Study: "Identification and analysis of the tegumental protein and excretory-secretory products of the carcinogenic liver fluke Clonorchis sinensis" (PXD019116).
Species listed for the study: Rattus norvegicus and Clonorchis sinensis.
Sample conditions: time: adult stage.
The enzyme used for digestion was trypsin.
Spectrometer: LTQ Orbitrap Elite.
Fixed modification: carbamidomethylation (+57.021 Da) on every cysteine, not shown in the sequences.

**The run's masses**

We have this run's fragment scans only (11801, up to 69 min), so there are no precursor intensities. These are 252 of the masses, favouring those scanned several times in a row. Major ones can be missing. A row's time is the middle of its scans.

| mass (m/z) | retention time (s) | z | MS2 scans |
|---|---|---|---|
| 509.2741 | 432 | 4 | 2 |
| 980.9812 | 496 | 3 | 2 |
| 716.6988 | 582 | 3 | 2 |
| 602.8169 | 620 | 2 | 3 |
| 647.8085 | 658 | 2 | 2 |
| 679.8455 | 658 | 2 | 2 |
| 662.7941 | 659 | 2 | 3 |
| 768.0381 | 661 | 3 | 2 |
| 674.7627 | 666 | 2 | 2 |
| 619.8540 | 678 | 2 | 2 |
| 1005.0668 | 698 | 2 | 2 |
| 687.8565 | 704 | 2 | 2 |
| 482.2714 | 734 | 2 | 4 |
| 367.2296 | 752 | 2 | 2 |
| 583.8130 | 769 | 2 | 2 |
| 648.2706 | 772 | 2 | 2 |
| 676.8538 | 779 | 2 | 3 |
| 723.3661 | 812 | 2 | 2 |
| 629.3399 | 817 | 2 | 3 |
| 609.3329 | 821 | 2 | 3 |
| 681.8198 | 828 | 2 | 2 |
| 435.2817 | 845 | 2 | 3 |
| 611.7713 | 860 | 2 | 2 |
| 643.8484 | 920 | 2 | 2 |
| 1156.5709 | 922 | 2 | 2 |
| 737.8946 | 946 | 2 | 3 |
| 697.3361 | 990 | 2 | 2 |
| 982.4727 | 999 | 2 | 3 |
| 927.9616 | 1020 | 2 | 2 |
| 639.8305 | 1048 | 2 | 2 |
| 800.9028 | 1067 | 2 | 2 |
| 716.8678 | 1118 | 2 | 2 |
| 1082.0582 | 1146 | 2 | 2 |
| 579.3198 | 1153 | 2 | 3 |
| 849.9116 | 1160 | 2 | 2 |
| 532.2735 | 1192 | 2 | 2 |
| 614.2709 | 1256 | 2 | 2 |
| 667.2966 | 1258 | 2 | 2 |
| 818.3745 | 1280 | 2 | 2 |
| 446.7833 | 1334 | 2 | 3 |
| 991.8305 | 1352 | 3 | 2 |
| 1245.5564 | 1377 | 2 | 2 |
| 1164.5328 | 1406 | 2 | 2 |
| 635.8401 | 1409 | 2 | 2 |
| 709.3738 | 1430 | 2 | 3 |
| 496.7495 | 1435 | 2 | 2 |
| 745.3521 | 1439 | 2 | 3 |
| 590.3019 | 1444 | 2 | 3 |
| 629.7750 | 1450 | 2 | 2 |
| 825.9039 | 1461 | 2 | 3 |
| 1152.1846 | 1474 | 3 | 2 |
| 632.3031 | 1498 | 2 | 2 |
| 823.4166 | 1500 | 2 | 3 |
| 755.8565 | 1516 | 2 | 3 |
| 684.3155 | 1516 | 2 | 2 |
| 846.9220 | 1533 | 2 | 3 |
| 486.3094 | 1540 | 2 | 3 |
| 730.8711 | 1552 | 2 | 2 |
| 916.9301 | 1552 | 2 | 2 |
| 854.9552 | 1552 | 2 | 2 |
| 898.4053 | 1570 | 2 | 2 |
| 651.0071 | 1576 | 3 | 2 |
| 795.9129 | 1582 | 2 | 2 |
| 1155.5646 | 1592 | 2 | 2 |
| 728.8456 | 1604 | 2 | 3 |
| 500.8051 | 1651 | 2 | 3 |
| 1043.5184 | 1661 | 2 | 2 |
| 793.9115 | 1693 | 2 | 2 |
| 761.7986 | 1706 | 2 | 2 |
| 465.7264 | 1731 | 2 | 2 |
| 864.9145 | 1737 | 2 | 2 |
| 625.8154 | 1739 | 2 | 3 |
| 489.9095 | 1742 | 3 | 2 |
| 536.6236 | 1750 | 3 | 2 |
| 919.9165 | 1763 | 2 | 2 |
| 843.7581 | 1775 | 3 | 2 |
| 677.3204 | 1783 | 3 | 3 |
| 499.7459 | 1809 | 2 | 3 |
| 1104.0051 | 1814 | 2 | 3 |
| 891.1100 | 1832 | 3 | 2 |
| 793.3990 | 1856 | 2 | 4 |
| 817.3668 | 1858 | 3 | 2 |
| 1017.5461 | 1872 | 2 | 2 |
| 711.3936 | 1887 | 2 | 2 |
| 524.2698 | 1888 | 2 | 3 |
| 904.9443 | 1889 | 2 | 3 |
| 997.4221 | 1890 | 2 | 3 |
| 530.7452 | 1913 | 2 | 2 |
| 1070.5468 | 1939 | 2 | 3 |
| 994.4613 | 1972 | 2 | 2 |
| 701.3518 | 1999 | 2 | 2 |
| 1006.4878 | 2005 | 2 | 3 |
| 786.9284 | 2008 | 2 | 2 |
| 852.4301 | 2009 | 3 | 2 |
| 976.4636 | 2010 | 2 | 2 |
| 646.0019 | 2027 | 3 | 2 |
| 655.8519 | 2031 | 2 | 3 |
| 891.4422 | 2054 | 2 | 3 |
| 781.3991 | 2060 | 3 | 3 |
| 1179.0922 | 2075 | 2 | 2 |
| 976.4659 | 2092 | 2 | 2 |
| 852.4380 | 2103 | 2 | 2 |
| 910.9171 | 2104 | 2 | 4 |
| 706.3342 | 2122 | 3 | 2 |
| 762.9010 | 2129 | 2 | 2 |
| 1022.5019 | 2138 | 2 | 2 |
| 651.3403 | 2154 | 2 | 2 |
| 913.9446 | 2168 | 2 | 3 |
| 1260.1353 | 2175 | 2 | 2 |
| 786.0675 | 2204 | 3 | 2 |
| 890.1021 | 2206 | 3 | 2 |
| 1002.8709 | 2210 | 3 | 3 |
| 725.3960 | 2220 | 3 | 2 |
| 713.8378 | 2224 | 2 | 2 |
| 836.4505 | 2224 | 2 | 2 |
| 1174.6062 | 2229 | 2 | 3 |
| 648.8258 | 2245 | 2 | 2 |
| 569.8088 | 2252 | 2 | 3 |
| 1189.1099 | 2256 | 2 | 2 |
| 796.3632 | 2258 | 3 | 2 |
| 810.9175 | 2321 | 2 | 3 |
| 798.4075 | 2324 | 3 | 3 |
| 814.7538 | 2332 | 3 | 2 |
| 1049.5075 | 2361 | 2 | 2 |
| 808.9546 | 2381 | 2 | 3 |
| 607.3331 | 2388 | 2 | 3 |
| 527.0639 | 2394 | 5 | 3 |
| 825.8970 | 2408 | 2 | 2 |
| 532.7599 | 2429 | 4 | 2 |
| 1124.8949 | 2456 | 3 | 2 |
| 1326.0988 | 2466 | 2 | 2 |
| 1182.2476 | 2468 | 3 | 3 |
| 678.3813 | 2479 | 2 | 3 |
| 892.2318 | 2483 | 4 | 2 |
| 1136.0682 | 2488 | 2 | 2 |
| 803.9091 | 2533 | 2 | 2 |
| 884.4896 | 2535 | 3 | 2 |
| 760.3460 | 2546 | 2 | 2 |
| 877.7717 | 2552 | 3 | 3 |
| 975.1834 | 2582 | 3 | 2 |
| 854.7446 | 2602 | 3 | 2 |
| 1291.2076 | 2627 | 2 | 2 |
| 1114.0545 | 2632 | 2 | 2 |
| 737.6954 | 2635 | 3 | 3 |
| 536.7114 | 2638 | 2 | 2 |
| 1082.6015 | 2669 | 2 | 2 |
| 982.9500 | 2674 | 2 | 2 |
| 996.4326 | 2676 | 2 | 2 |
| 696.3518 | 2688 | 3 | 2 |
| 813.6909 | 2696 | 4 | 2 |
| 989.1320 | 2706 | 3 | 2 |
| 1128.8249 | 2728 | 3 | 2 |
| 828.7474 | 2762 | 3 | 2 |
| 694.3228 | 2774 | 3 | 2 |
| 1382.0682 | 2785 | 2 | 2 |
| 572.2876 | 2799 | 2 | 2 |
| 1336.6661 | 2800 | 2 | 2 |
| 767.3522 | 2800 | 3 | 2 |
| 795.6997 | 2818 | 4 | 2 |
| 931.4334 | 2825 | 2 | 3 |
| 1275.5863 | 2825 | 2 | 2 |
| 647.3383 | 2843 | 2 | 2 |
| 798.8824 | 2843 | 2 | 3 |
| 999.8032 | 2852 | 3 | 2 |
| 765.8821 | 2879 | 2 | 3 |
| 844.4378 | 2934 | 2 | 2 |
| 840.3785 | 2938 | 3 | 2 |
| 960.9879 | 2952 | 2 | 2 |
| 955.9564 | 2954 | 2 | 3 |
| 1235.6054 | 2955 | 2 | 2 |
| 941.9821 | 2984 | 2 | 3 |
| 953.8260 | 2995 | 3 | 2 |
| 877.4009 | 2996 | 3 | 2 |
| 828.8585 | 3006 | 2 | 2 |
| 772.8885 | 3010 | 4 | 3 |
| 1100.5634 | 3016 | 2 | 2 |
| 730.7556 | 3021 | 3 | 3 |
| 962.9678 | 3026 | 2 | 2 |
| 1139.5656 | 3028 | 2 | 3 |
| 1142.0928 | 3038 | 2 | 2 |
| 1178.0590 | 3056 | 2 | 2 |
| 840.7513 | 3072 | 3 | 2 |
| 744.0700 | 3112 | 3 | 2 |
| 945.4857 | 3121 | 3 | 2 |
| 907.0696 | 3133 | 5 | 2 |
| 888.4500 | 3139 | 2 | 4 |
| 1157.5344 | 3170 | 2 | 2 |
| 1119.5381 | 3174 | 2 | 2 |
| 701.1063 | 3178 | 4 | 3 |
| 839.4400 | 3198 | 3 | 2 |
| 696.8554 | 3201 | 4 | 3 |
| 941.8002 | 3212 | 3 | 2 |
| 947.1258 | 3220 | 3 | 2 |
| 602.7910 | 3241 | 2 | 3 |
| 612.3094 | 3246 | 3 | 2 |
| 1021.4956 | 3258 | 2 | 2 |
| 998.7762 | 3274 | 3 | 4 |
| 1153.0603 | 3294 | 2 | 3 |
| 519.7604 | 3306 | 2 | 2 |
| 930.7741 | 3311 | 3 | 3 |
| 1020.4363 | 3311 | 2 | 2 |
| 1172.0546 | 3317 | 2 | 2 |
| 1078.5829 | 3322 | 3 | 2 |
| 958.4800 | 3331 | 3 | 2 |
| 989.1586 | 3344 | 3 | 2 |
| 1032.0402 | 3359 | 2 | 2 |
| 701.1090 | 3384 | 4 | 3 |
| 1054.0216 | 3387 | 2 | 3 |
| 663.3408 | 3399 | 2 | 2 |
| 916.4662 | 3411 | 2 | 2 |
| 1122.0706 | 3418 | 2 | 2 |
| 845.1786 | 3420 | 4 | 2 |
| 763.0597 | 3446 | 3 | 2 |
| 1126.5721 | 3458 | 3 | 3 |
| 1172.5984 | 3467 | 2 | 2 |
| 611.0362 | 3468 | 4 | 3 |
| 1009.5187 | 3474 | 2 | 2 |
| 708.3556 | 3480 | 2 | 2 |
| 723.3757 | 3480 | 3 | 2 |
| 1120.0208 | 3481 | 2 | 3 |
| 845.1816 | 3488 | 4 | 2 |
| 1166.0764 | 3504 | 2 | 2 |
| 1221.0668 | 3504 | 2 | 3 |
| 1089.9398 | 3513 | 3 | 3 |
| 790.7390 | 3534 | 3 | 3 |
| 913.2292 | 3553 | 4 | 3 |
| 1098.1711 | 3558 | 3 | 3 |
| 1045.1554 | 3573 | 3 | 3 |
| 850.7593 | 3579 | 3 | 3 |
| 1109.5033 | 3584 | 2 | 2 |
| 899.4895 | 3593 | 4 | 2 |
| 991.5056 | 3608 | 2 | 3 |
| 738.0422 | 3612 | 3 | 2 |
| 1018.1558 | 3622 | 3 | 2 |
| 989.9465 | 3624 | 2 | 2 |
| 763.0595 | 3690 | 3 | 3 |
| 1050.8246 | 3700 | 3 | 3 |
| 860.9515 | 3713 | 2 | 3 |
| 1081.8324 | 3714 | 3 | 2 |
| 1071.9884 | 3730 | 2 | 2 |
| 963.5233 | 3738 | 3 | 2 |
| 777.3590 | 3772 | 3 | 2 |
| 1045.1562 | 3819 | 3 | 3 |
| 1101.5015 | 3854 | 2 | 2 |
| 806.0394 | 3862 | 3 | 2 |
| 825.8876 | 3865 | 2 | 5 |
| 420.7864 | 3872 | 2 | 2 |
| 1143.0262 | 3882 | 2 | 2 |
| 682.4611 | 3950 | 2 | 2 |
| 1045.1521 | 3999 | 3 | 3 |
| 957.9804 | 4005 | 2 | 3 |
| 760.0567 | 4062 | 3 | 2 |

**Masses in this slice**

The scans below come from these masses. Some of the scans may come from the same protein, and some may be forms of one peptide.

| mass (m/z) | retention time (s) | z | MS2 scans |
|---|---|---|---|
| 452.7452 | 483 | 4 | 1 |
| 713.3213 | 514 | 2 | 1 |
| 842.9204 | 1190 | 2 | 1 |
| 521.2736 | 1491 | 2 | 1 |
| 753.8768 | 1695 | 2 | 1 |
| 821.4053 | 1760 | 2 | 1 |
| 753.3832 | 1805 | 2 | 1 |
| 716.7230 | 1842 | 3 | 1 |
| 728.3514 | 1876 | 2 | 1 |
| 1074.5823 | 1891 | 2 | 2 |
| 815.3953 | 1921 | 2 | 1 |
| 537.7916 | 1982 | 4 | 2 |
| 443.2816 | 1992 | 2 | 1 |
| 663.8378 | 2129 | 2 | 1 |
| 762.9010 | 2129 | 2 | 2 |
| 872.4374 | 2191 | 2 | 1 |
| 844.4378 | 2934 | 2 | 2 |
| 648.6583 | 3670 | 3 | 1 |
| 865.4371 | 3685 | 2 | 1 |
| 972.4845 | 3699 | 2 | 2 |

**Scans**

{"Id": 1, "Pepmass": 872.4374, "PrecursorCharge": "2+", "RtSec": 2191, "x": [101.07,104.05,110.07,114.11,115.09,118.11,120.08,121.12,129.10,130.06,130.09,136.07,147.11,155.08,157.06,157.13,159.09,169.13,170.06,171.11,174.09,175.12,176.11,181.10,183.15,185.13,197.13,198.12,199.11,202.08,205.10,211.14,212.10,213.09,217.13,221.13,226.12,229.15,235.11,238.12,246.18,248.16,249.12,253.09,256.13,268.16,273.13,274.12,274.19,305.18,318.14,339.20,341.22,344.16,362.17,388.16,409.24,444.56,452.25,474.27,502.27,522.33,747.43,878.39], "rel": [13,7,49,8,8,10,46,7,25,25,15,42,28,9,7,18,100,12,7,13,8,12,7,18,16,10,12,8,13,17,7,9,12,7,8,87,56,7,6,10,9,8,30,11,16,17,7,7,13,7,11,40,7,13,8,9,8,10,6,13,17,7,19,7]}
Identified fragments: immonium Q (101.07); immonium F (120.08); y1-H2O (129.10); y1-NH3 (130.09); immonium Y (136.07); y1 (147.11); immonium W (159.09); a2 (221.13); y2-NH3 (229.15); y2 (246.18); b2 (249.12); b3-H2O (318.14); internal PQL (339.20); internal SNW (388.16); y3 (409.24); internal YPQL (502.27); y4 (522.33); y6 (747.43)
Proposed sequence: TFSNWPTYPQLYVK
Conf.: probable, 90%

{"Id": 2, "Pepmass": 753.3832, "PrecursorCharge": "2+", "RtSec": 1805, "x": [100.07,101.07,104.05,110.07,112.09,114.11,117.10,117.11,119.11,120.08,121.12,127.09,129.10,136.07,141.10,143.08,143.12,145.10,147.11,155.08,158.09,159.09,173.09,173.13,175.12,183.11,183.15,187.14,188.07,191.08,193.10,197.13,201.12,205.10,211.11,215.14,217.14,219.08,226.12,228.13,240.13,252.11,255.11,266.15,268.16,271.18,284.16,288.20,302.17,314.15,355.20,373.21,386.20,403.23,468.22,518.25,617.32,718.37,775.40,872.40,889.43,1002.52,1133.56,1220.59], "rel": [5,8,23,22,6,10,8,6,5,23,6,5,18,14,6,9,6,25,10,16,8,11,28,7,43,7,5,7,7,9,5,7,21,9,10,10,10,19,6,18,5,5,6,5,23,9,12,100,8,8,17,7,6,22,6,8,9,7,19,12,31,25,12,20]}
Identified fragments: immonium M (104.05); immonium R-NH3 (112.09); a2 (145.10); b2-H2O (155.08); y1-NH3 (158.09); b2 (173.09); internal LS-CO (173.13); y1 (175.12); internal LS-H2O (183.11); internal TL-CO (187.14); internal SM-CO (191.08); internal TL-H2O (197.13); internal LS (201.12); internal TL (215.14); internal SM (219.08); internal LN (228.13); b3-H2O (268.16); y2-NH3 (271.18); internal TLS-H2O (284.16); y2 (288.20); internal TLS (302.17); b4-H2O (355.20); b4 (373.21); y3-NH3 (386.20); y3 (403.23); y4 (518.25); y5 (617.32); y6 (718.37); y7 (775.40); b9 (889.43); y9 (1002.52); y10 (1133.56); y11 (1220.59)
Proposed sequence: ATLSMLNGTVDDLR
Conf.: confident, 99%

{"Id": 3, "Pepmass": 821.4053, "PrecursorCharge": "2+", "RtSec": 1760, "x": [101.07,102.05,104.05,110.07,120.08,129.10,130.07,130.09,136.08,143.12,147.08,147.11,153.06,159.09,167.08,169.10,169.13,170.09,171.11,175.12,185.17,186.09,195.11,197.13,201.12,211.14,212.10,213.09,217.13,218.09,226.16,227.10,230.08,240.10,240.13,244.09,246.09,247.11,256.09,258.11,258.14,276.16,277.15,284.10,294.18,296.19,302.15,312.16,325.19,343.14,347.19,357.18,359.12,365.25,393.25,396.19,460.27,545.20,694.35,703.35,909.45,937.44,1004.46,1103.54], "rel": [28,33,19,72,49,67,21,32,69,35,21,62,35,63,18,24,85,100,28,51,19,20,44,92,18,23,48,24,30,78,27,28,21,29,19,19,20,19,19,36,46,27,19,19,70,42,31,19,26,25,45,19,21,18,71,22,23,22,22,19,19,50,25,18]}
Identified fragments: immonium E (102.05); immonium M (104.05); y1-H2O (129.10); y1-NH3 (130.09); y1 (147.11); immonium W (159.09); a2 (218.09); b2 (246.09); y2-H2O (258.14); y2 (276.16); internal PPV (294.18); internal PVV (296.19); b3 (343.14); y3 (347.19); internal NEL (357.18); internal DNE (359.12); internal PPVV (393.25); y4 (460.27); internal WDNE (545.20); internal PPVVWD (694.35); y6 (703.35); y8 (1004.46); y9 (1103.54)
Proposed sequence: NMPPVVWDNELAEK
Conf.: probable, 90%

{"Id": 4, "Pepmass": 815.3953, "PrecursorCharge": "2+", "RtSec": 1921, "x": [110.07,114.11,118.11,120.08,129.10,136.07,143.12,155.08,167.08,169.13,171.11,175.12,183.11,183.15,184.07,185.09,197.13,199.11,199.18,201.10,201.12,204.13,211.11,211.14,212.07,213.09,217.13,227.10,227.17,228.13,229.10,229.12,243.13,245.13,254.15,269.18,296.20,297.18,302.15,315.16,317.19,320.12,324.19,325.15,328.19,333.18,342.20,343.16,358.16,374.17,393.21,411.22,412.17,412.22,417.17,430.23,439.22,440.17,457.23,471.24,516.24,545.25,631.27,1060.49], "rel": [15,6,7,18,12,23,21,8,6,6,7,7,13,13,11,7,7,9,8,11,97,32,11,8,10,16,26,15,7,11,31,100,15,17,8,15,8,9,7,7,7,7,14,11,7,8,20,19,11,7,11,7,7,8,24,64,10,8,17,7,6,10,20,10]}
Identified fragments: immonium F (120.08); y1-H2O (129.10); internal LP-CO (183.15); internal DP-CO (185.09); internal PE-CO (199.11); a2 (201.12); y2 (204.13); b2-H2O (211.11); internal LP (211.14); internal DP (213.09); internal PF-CO (217.13); internal PE (227.10); internal LN (228.13); b2 (229.12); internal PF (245.13); a3 (315.16); internal FGD (320.12); b3-H2O (325.15); y3 (333.18); b3 (343.16); internal PFGD (417.17); y4 (430.23); b4-NH3 (440.17); internal PFGDV (516.24); y5 (545.25); internal PFGDVD (631.27); y10 (1060.49)
Proposed sequence: DLNNLPFGDVDPEGK
Conf.: confident, 99%

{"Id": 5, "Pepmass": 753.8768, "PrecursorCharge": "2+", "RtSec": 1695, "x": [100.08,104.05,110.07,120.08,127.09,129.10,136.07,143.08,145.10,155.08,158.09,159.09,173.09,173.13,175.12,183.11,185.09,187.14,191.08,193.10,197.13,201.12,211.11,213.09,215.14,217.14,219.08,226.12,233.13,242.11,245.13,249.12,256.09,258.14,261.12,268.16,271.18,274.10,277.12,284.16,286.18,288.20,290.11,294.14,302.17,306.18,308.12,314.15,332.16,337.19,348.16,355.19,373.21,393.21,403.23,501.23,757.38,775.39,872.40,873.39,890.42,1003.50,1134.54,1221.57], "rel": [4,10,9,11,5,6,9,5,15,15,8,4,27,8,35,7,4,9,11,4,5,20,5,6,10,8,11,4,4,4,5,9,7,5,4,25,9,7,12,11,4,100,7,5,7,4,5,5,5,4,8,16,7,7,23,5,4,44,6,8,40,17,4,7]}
Against scan 2, this peptide measures about 0.99 Da heavier. Recurring here: that scan's b2, b4, y1, y2, y3 and y7. Shifted by that mass: that scan's b9 to 890.42, y9 to 1003.50, y10 to 1134.54, y11 to 1221.57.
Identified fragments: immonium M (104.05); a2 (145.10); b2-H2O (155.08); y1-NH3 (158.09); b2 (173.09); internal LS-CO (173.13); y1 (175.12); internal LS-H2O (183.11); internal TL-CO (187.14); internal SM-CO (191.08); internal TL-H2O (197.13); internal LS (201.12); internal TL (215.14); internal ML-CO (217.14); internal SM (219.08); internal ML (245.13); internal N(deam)GT-H2O (256.09); internal GTV (258.14); b3-H2O (268.16); y2-NH3 (271.18); internal N(deam)GT (274.10); internal TLS-H2O (284.16); b3 (286.18); y2 (288.20); internal TLS (302.17); internal LSM-H2O (314.15); internal LSM (332.16); b4-H2O (355.19); b4 (373.21); y3 (403.23); y4-NH3 (501.23); y7-H2O (757.38); y7 (775.39); b9 (890.42); y9 (1003.50); y10 (1134.54); y11 (1221.57)
Proposed sequence: ATLSMLN(deam)GTVDDLR
Conf.: confident, 99%

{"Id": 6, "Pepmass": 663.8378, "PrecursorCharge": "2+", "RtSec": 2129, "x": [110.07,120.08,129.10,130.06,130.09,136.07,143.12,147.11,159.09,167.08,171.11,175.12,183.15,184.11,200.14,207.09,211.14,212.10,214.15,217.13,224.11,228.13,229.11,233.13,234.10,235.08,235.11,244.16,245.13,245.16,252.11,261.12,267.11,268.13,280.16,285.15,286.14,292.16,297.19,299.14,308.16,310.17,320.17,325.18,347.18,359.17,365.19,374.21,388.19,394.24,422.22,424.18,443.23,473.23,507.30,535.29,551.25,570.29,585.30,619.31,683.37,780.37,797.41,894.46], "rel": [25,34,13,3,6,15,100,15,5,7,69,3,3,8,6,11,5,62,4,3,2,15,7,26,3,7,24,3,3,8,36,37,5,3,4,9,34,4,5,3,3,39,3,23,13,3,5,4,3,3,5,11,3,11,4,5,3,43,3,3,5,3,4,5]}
Identified fragments: immonium F (120.08); y1-H2O (129.10); y1-NH3 (130.09); immonium Y (136.07); a2 (143.12); y1 (147.11); b2 (171.11); internal LP-CO (183.15); internal PN-CO (184.11); internal NL-CO (200.14); internal LP (211.14); internal PN (212.10); internal FP-CO (217.13); internal NL (228.13); internal LD (229.11); internal PY-CO (233.13); internal FP (245.13); internal PY (261.12); b3-H2O (268.13); b3 (286.14); y2-H2O (292.16); y2 (310.17); internal PNL (325.18); internal FPN (359.17); internal LPY (374.21); internal PYY (424.18); y3 (473.23); y4 (570.29); internal PNLPY (585.30); y5 (683.37); y6 (797.41); y7 (894.46)
Proposed sequence: GLDFPNLPYYK
Conf.: confident, 99%

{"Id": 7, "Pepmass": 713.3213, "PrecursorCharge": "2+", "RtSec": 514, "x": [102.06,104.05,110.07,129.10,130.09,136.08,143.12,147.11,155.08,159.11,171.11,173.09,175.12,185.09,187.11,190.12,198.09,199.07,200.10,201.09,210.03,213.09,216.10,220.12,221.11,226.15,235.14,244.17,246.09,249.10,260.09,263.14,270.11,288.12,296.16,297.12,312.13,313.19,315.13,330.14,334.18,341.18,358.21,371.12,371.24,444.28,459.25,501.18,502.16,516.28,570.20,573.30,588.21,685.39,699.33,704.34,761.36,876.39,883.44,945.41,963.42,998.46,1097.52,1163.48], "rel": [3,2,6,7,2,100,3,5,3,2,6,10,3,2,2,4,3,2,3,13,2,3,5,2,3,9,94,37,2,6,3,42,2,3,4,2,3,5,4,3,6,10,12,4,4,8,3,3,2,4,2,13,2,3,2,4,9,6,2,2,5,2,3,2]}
Identified fragments: immonium E (102.06); immonium M (104.05); y1-H2O (129.10); y1-NH3 (130.09); immonium Y (136.08); internal VA-CO (143.12); y1 (147.11); internal VA (171.11); internal AE-CO (173.09); internal TN-H2O (198.09); internal AE (201.09); internal TN (216.10); y2-H2O (226.15); a2 (235.14); y2 (244.17); internal GMG (246.09); internal SN(deam)G (260.09); b2 (263.14); internal AES-H2O (270.11); internal AES (288.12); internal GGTN (330.14); b3 (334.18); y3-NH3 (341.18); y3 (358.21); y4 (459.25); y5 (516.28); y6 (573.30); y7 (704.34); y8 (761.36); y9 (876.39); y10-H2O (945.41); y10 (963.42)
Proposed sequence: YVAESN(deam)GMGGTNPK
Conf.: confident, 99%

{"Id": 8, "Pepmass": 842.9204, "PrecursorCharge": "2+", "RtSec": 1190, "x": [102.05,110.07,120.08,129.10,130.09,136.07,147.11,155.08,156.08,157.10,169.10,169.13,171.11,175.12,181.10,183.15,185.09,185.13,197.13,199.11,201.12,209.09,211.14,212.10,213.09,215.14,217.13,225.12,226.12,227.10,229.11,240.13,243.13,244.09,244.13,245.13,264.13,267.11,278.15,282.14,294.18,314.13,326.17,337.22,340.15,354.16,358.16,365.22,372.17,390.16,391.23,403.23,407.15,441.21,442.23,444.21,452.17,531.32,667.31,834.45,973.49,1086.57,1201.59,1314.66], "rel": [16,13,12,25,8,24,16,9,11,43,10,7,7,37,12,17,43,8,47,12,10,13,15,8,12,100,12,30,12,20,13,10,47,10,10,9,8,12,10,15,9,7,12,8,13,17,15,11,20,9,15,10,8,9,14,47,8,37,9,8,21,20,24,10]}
Identified fragments: immonium E (102.05); y1-H2O (129.10); y1-NH3 (130.09); immonium Y (136.07); y1 (147.11); a2 (157.10); b2 (185.09); b3-H2O (264.13); y2 (278.15); b3 (282.14); y3 (441.21); y5 (667.31)
Proposed sequence: SPPPGPLVSANPEYMK selected as M+1
Conf.: possible, 60%
Close rivals: SPPPGPLVSAN(deam)PEYMK - unlikely, 5%
The 1 Da shift has two readings: isotope or deamidation.

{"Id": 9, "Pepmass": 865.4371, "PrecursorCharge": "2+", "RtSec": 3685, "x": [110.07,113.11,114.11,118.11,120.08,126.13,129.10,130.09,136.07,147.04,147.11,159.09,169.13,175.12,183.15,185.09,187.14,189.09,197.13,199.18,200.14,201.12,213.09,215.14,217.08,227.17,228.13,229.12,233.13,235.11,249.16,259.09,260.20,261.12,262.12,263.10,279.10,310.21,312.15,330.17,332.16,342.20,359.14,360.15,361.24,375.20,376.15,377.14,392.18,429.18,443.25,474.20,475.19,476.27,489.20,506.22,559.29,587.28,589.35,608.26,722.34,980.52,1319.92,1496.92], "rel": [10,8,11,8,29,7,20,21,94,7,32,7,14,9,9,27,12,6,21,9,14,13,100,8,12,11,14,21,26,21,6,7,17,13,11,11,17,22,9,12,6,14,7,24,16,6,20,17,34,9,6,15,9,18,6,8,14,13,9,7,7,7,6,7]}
Identified fragments: immonium F (120.08); y1-H2O (129.10); y1-NH3 (130.09); immonium Y (136.07); y1 (147.11); a2 (233.13); y2 (260.20); b2 (261.12); internal LDT-H2O (312.15); internal LDT (330.17); internal DLL (342.20); internal PDF (360.15); y3 (361.24); internal FNL (375.20); b3 (376.15); internal DFN (377.14); internal LYD (392.18); internal LLDT (443.25); internal PDFN (474.20); y4 (476.27); internal NLYD (506.22); internal PDFNL (587.28); y5 (589.35); y8 (980.52)
Proposed sequence: YPDFNLYDLLDTLK
Conf.: confident, 99%

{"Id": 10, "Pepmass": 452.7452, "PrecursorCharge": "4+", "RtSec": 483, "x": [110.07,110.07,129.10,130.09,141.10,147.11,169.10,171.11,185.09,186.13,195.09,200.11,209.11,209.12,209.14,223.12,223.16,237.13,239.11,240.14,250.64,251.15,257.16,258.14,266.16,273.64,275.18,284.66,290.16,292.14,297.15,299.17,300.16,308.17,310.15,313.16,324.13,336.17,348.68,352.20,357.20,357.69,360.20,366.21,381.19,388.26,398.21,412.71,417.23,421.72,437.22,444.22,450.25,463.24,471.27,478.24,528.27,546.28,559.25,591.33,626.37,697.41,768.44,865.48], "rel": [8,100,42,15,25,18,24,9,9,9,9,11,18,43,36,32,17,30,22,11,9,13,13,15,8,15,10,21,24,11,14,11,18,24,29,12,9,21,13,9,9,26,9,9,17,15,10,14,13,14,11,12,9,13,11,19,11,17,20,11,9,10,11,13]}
Identified fragments: b2-H2O²⁺ (110.07); immonium H (110.07); y1-H2O (129.10); y1-NH3 (130.09); internal PA-CO (141.10); y1 (147.11); internal PA (169.10); internal VA (171.11); a2 (209.14); b4²⁺ (223.12); internal HI-CO (223.16); b2 (237.13); internal HT (239.11); internal PAA (240.14); internal HI (251.15); y2-H2O (257.16); y2-NH3 (258.14); b5²⁺ (273.64); y2 (275.18); b3-H2O (290.16); internal PAQ (297.15); b3 (308.17); internal AHT (310.15); b6-H2O²⁺ (313.16); internal HTP (336.17); b7-H2O²⁺ (348.68); b7²⁺ (357.69); internal AATH (381.19); y3 (388.26); b8-H2O²⁺ (412.71); b8²⁺ (421.72); b9-H2O²⁺ (463.24); internal PAATH (478.24); b5-H2O (528.27); b5 (546.28); y5 (626.37); y6 (697.41); y7 (768.44); y8 (865.48)
Proposed sequence: HVAHTPAQTPAATHIQK
Conf.: confident, 99%

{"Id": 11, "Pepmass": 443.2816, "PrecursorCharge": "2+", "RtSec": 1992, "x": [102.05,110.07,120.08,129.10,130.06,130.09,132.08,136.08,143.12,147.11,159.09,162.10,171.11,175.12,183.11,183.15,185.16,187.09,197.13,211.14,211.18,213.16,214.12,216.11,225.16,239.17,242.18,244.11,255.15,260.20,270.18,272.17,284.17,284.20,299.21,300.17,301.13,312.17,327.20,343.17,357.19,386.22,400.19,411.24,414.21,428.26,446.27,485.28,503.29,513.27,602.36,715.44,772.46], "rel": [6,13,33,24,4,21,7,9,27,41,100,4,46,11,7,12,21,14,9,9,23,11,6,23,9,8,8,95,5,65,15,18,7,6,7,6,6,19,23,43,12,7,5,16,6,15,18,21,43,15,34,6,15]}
Identified fragments: y1-H2O (129.10); y1-NH3 (130.09); a2 (143.12); y1 (147.11); immonium W (159.09); b2 (171.11); internal LV-CO (185.16); internal LV (213.16); internal GW-CO (216.11); y2-H2O (242.18); internal GW (244.11); y2 (260.20); internal GLV (270.18); internal WI-CO (272.17); b3 (284.20); internal WI (300.17); internal GLVG (327.20); internal VGW (343.17); internal GWI (357.19); y3-H2O (428.26); y3 (446.27); y4-H2O (485.28); y4 (503.29); y5 (602.36); y6 (715.44); y7 (772.46)
Proposed sequence: LGLVGWIK
Conf.: confident, 99%

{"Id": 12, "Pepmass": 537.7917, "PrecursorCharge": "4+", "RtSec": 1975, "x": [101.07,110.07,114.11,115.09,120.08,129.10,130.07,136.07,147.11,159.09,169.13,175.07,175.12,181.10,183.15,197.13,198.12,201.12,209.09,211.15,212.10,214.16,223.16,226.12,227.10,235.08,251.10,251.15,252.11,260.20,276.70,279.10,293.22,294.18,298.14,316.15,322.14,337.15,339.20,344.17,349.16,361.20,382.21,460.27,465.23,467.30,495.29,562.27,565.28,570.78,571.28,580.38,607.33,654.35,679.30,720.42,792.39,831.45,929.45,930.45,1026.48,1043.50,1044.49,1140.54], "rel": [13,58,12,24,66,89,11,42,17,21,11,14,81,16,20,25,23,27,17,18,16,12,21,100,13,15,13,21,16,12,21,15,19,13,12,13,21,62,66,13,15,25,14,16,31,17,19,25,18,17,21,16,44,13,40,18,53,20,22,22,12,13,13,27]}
Identified fragments: immonium Q (101.07); immonium H (110.07); immonium F (120.08); y1 (175.12); internal PQL (339.20); y7²⁺ (465.23); b4 (467.30); y9-NH3²⁺ (562.27); y4 (565.28); y9²⁺ (570.78); y9²⁺+i (571.28); b5 (580.38); y5 (679.30); y6 (792.39); y7 (929.45); y7+i (930.45); y8-NH3 (1026.48); y8 (1043.50); y9 (1140.54)
Proposed sequence: LKPQLLSDLPNHLNQFDR
Conf.: confident, 99%

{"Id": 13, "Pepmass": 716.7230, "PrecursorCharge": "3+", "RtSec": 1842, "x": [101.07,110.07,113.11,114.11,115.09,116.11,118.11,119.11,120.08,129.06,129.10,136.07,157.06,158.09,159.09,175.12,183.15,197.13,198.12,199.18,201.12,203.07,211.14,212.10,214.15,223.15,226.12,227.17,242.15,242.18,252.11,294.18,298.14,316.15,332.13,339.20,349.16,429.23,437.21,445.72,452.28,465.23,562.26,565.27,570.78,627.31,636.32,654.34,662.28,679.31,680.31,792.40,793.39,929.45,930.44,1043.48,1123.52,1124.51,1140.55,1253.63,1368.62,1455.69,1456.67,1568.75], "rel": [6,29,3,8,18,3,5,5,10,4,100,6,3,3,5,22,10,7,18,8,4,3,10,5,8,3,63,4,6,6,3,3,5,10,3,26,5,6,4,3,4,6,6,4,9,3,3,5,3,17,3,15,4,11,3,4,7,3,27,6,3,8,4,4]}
Same neutral mass as scan 12, at another charge, but 2 min earlier. The peaks in common include scan 12's y4, y5, y6, y7, y7²⁺, y8, y9 and y9²⁺.
Identified fragments: immonium Q (101.07); immonium H (110.07); immonium F (120.08); y1-NH3 (158.09); y1 (175.12); b2 (242.18); internal LSD-H2O (298.14); internal LSD (316.15); internal PQL (339.20); internal PNH (349.16); internal LLSD (429.23); y3 (437.21); internal PQLL (452.28); y7²⁺ (465.23); y9-NH3²⁺ (562.26); y4 (565.27); y9²⁺ (570.78); y10²⁺ (627.31); internal PQLLSD (654.34); y5-NH3 (662.28); y5 (679.31); y6 (792.40); y7 (929.45); y8 (1043.48); y9-NH3 (1123.52); y9 (1140.55); y10 (1253.63); y12 (1455.69); y13 (1568.75)
Proposed sequence: LKPQLLSDLPNHLNQFDR
Conf.: confident, 99%

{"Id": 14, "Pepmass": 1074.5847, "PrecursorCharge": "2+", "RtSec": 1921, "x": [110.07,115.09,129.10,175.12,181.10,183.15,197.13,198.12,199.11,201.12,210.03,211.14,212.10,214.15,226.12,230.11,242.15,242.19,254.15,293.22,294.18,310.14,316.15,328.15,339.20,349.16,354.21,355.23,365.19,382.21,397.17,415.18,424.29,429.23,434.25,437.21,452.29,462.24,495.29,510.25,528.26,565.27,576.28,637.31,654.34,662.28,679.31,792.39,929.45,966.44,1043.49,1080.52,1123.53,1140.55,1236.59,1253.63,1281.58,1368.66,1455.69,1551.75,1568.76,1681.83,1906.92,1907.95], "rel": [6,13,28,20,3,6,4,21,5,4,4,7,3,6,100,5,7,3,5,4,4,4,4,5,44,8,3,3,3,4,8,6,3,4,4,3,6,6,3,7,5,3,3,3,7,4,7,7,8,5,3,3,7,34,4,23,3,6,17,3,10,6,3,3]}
Same neutral mass as scan 13, at another charge. Recurring here: scan 13's y5, y6, y7, y8, y9, y10, y12 and y13.
Identified fragments: immonium H (110.07); y1 (175.12); b2 (242.19); internal LSD (316.15); internal PQL (339.20); internal PNH (349.16); internal KPQ (354.21); internal QLL (355.23); internal LLSD (429.23); y3 (437.21); internal LPNH (462.24); y4 (565.27); internal PNHLN (576.28); internal PQLLSD (654.34); y5-NH3 (662.28); y5 (679.31); y6 (792.39); y7 (929.45); y8 (1043.49); y9-NH3 (1123.53); y9 (1140.55); y10-NH3 (1236.59); y10 (1253.63); y11 (1368.66); y12 (1455.69); y13-NH3 (1551.75); y13 (1568.76); y14 (1681.83)
Proposed sequence: LKPQLLSDLPNHLNQFDR
Conf.: confident, 99%

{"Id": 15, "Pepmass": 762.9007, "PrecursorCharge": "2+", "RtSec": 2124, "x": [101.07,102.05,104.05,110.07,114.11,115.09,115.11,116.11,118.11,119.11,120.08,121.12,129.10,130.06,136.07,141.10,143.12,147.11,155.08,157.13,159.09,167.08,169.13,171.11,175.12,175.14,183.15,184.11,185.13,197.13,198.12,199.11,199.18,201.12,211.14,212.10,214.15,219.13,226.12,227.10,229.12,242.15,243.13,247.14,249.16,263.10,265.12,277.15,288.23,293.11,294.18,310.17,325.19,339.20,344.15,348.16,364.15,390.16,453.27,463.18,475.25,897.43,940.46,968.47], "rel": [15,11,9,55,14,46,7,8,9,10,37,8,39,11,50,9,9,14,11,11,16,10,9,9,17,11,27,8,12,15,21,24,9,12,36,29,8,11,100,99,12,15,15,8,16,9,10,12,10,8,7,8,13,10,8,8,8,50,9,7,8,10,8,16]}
Identified fragments: immonium Q (101.07); immonium E (102.05); immonium F (120.08); immonium Y (136.07); y2-H2O (201.12); y2 (219.13); b7 (897.43); b8 (968.47)
Proposed sequence: KYLTDFEALPQIS
Conf.: possible, 40%

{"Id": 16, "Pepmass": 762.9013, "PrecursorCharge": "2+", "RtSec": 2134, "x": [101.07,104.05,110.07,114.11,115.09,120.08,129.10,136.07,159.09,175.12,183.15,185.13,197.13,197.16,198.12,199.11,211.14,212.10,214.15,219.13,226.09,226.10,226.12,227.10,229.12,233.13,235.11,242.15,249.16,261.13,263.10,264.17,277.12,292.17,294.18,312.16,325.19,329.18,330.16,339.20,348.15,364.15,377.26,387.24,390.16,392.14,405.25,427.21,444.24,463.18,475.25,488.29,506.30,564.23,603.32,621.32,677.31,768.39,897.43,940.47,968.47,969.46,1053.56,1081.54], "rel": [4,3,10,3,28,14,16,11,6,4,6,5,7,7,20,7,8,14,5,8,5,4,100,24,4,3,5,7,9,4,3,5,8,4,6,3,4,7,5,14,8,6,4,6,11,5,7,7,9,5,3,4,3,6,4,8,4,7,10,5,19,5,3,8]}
Identified fragments: immonium Q (101.07); immonium F (120.08); immonium Y (136.07); y2 (219.13); a2 (264.17); b2 (292.17); y3-H2O (329.18); y3-NH3 (330.16); internal LPQ (339.20); internal FEA (348.15); internal TDF (364.15); a3 (377.26); b3-H2O (387.24); internal DFE (392.14); b3 (405.25); y4-NH3 (427.21); y4 (444.24); internal DFEA (463.18); b4-H2O (488.29); b4 (506.30); b5-H2O (603.32); b5 (621.32); b6 (768.39); b7 (897.43); a8 (940.47); b8 (968.47); a9 (1053.56); b9 (1081.54)
Proposed sequence: KYLTDFEALPQIS
Conf.: confident, 99%

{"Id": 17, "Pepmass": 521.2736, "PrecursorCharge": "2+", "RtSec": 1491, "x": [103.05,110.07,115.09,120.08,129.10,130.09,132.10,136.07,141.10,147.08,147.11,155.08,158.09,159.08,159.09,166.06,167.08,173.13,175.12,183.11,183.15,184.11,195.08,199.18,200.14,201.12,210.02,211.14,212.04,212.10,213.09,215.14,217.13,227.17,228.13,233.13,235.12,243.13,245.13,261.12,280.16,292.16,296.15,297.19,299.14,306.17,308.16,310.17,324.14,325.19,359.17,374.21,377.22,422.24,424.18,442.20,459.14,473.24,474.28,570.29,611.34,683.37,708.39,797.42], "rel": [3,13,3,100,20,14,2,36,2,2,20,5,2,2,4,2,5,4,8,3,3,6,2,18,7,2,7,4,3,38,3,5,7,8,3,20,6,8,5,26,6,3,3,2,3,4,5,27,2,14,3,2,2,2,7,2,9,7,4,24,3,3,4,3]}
Relative to scan 6, the neutral mass is about 285.13 Da lighter. Recurring here: scan 6's y1, y2, y3, y4, y5 and y6.
Identified fragments: immonium F (120.08); y1-H2O (129.10); y1-NH3 (130.09); immonium Y (136.07); y1 (147.11); internal LP-CO (183.15); internal PN-CO (184.11); internal NL-CO (200.14); internal LP (211.14); internal PN (212.10); a2 (217.13); internal NL (228.13); internal PY-CO (233.13); b2 (245.13); internal PY (261.12); y2-H2O (292.16); y2 (310.17); internal PNL (325.19); b3 (359.17); internal LPY (374.21); internal PNLP (422.24); internal PYY (424.18); y3 (473.24); y4 (570.29); y5 (683.37); y6 (797.42)
Proposed sequence: FPNLPYYK
Conf.: confident, 99%

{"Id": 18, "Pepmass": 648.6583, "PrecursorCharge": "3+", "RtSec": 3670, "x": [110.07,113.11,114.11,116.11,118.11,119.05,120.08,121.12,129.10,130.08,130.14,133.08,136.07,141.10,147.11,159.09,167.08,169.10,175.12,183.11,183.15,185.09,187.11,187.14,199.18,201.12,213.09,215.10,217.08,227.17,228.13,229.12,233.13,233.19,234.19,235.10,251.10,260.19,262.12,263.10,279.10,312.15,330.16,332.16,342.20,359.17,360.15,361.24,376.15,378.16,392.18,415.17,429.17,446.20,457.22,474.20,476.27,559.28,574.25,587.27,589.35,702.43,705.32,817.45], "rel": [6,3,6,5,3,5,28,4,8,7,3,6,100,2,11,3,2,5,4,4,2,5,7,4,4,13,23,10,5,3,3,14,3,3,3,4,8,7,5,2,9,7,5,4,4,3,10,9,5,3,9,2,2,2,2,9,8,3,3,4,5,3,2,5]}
Against scan 9, this peptide measures about 214.09 Da heavier. Shared peaks include that scan's y1, y2, y3, y4 and y5.
Identified fragments: immonium F (120.08); y1-H2O (129.10); y1-NH3 (130.08); immonium Y (136.07); y1 (147.11); internal PD-CO (185.09); a2 (187.11); internal LL-CO (199.18); internal DL-CO (201.12); internal PD (213.09); b2 (215.10); internal DT (217.08); internal LL (227.17); internal NL (228.13); internal DL (229.12); internal DF-CO (235.10); internal DY-CO (251.10); y2 (260.19); internal FN (262.12); internal DF (263.10); internal DY (279.10); internal LDT-H2O (312.15); internal LDT (330.16); internal DLL (342.20); b3-H2O (360.15); y3 (361.24); internal DYP (376.15); b3 (378.16); internal DLLD (457.22); internal PDFN (474.20); y4 (476.27); internal PDFNL (587.27); y5 (589.35); y6 (702.43); y7 (817.45)
Proposed sequence: VDYPDFNLYDLLDTLK
Conf.: confident, 99%

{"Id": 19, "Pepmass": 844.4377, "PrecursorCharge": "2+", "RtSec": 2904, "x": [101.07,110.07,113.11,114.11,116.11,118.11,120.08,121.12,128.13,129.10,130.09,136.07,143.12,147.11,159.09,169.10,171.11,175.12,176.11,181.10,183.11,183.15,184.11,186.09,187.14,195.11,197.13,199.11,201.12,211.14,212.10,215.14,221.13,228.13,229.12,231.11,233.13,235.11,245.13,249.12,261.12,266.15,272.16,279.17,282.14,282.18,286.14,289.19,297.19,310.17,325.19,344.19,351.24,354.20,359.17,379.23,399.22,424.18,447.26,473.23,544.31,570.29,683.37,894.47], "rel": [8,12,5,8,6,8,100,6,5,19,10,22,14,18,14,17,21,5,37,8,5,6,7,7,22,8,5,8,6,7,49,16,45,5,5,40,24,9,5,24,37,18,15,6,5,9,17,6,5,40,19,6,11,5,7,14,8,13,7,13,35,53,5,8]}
Compared with scan 6, the neutral mass is about 361.20 Da heavier. Shared peaks include scan 6's y1, y2, y3, y4, y5 and y7.
Identified fragments: immonium F (120.08); y1-H2O (129.10); y1-NH3 (130.09); immonium Y (136.07); y1 (147.11); a2 (221.13); b2-H2O (231.11); b2 (249.12); internal TLG (272.16); internal GLD (286.14); y2 (310.17); internal PNL (325.19); b3-H2O (344.19); internal FPN (359.17); internal LGLD (399.22); internal PYY (424.18); y3 (473.23); y4 (570.29); y5 (683.37); y7 (894.47)
Proposed sequence: FTLGLDFPNLPYYK
Conf.: confident, 99%

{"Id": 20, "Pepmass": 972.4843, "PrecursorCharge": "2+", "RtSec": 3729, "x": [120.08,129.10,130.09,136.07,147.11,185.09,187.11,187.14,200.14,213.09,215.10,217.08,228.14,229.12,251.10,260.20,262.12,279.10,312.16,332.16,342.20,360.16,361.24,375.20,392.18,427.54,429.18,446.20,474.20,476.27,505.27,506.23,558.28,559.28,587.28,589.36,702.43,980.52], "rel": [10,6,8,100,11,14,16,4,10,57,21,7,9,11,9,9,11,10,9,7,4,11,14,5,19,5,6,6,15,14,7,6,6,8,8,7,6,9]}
The same neutral mass as scan 18, in a different charge state. Recurring here: scan 18's b2, y1, y2, y3, y4, y5 and y6.
Identified fragments: immonium F (120.08); y1-H2O (129.10); y1-NH3 (130.09); immonium Y (136.07); y1 (147.11); internal PD-CO (185.09); a2 (187.11); internal NL-CO (200.14); internal PD (213.09); b2 (215.10); internal DT (217.08); internal NL (228.14); internal DL (229.12); internal DY-CO (251.10); y2 (260.20); internal FN (262.12); internal DY (279.10); internal DLL (342.20); b3-H2O (360.16); y3 (361.24); internal FNL (375.20); internal LYD (392.18); internal PDFN (474.20); y4 (476.27); internal LYDL (505.27); internal PDFNL (587.28); y5 (589.36); y6 (702.43); y8 (980.52)
Proposed sequence: VDYPDFNLYDLLDTLK
Conf.: confident, 99%

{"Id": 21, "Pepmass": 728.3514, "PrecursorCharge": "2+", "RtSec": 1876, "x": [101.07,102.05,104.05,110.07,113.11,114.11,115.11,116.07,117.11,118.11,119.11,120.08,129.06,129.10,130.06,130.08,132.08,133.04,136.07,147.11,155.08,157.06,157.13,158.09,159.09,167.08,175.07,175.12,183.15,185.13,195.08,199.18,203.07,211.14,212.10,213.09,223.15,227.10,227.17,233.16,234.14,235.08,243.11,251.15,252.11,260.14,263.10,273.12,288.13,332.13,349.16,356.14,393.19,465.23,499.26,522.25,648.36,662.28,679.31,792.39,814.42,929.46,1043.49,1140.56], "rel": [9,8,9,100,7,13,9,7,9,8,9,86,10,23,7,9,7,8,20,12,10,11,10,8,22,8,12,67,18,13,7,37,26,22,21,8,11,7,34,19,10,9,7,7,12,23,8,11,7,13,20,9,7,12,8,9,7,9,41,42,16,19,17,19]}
Compared with scan 12, this peptide measures about 692.45 Da lighter. The peaks in common include scan 12's y1, y5, y6, y7, y7²⁺, y8 and y9.
Identified fragments: immonium Q (101.07); immonium H (110.07); immonium F (120.08); y1-NH3 (158.09); a2 (175.07); y1 (175.12); internal LP-CO (183.15); b2 (203.07); internal LP (211.14); internal PN (212.10); internal HL-CO (223.15); internal NQ (243.11); internal HL (251.15); internal NH (252.11); internal FD (263.10); y2-NH3 (273.12); internal PNH (349.16); y7²⁺ (465.23); y8²⁺ (522.25); y5-NH3 (662.28); y5 (679.31); y6 (792.39); y7 (929.46); y8 (1043.49); y9 (1140.56)
Proposed sequence: SDLPNHLNQFDR
Conf.: confident, 99%

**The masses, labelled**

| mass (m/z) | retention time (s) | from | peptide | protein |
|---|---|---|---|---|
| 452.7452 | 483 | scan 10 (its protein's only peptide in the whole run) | HVAHTPAQTPAATHIQK | Desmoplakin SH3 domain-containing protein (A0A8T1MR32) (rests on one peptide) |
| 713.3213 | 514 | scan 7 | YVAESN(deam)GMGGTNPK | glutathione transferase (A0A8T1LZY7) |
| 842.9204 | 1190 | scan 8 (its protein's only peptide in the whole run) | SPPPGPLVSANPEYMK selected as M+1 (uncertain) | Tensin-3 (G7Y9K8), if the peptide is right (rests on one peptide) |
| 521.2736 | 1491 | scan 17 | FPNLPYYK | glutathione transferase (A0A8T1LZY7) |
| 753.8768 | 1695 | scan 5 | ATLSMLN(deam)GTVDDLR | glutathione transferase (A0A8T1LZY7) |
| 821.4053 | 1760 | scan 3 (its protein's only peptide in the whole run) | NMPPVVWDNELAEK | GLIPR1-like protein 1 (A0A2Z4EI62) (rests on one peptide) |
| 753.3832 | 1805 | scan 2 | ATLSMLNGTVDDLR | glutathione transferase (A0A8T1LZY7) |
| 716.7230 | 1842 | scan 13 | LKPQLLSDLPNHLNQFDR | glutathione transferase (A0A8T1LZY7) |
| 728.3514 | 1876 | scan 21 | SDLPNHLNQFDR | glutathione transferase (A0A8T1LZY7) |
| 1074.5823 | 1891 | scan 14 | LKPQLLSDLPNHLNQFDR | glutathione transferase (A0A8T1LZY7) |
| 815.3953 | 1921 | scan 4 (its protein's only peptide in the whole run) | DLNNLPFGDVDPEGK | Taurocyamine kinase (A0A8T1MXP5) (rests on one peptide) |
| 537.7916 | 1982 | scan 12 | LKPQLLSDLPNHLNQFDR | glutathione transferase (A0A8T1LZY7) |
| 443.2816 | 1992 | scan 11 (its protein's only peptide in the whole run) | LGLVGWIK | acylphosphatase (A0A8T1MEF8) (rests on one peptide) |
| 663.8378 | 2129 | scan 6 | GLDFPNLPYYK | glutathione transferase (A0A8T1LZY7) |
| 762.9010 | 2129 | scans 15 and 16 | KYLTDFEALPQIS | glutathione transferase (A0A8T1LZY7) |
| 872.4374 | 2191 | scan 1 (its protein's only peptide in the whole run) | TFSNWPTYPQLYVK | Glutaredoxin-3 (G7YRB7) (rests on one peptide) |
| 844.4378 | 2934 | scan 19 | FTLGLDFPNLPYYK | glutathione transferase (A0A8T1LZY7) |
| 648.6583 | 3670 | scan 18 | VDYPDFNLYDLLDTLK | glutathione transferase (A0A8T1LZY7) |
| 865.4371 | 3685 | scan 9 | YPDFNLYDLLDTLK | glutathione transferase (A0A8T1LZY7) |
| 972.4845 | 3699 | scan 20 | VDYPDFNLYDLLDTLK | glutathione transferase (A0A8T1LZY7) |

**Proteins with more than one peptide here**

- Scans 2, 5, 6, 7, 9, 12, 13, 14, 16, 17, 18, 19, 20 and 21: 10 peptides of glutathione transferase (CSKR_110693, A0A8T1LZY7). These scans cover residues 51-64, 79-92, 95-108, 123-140, 153-168 and 183-195 of its 219 residues. Scan 15 may belong here too.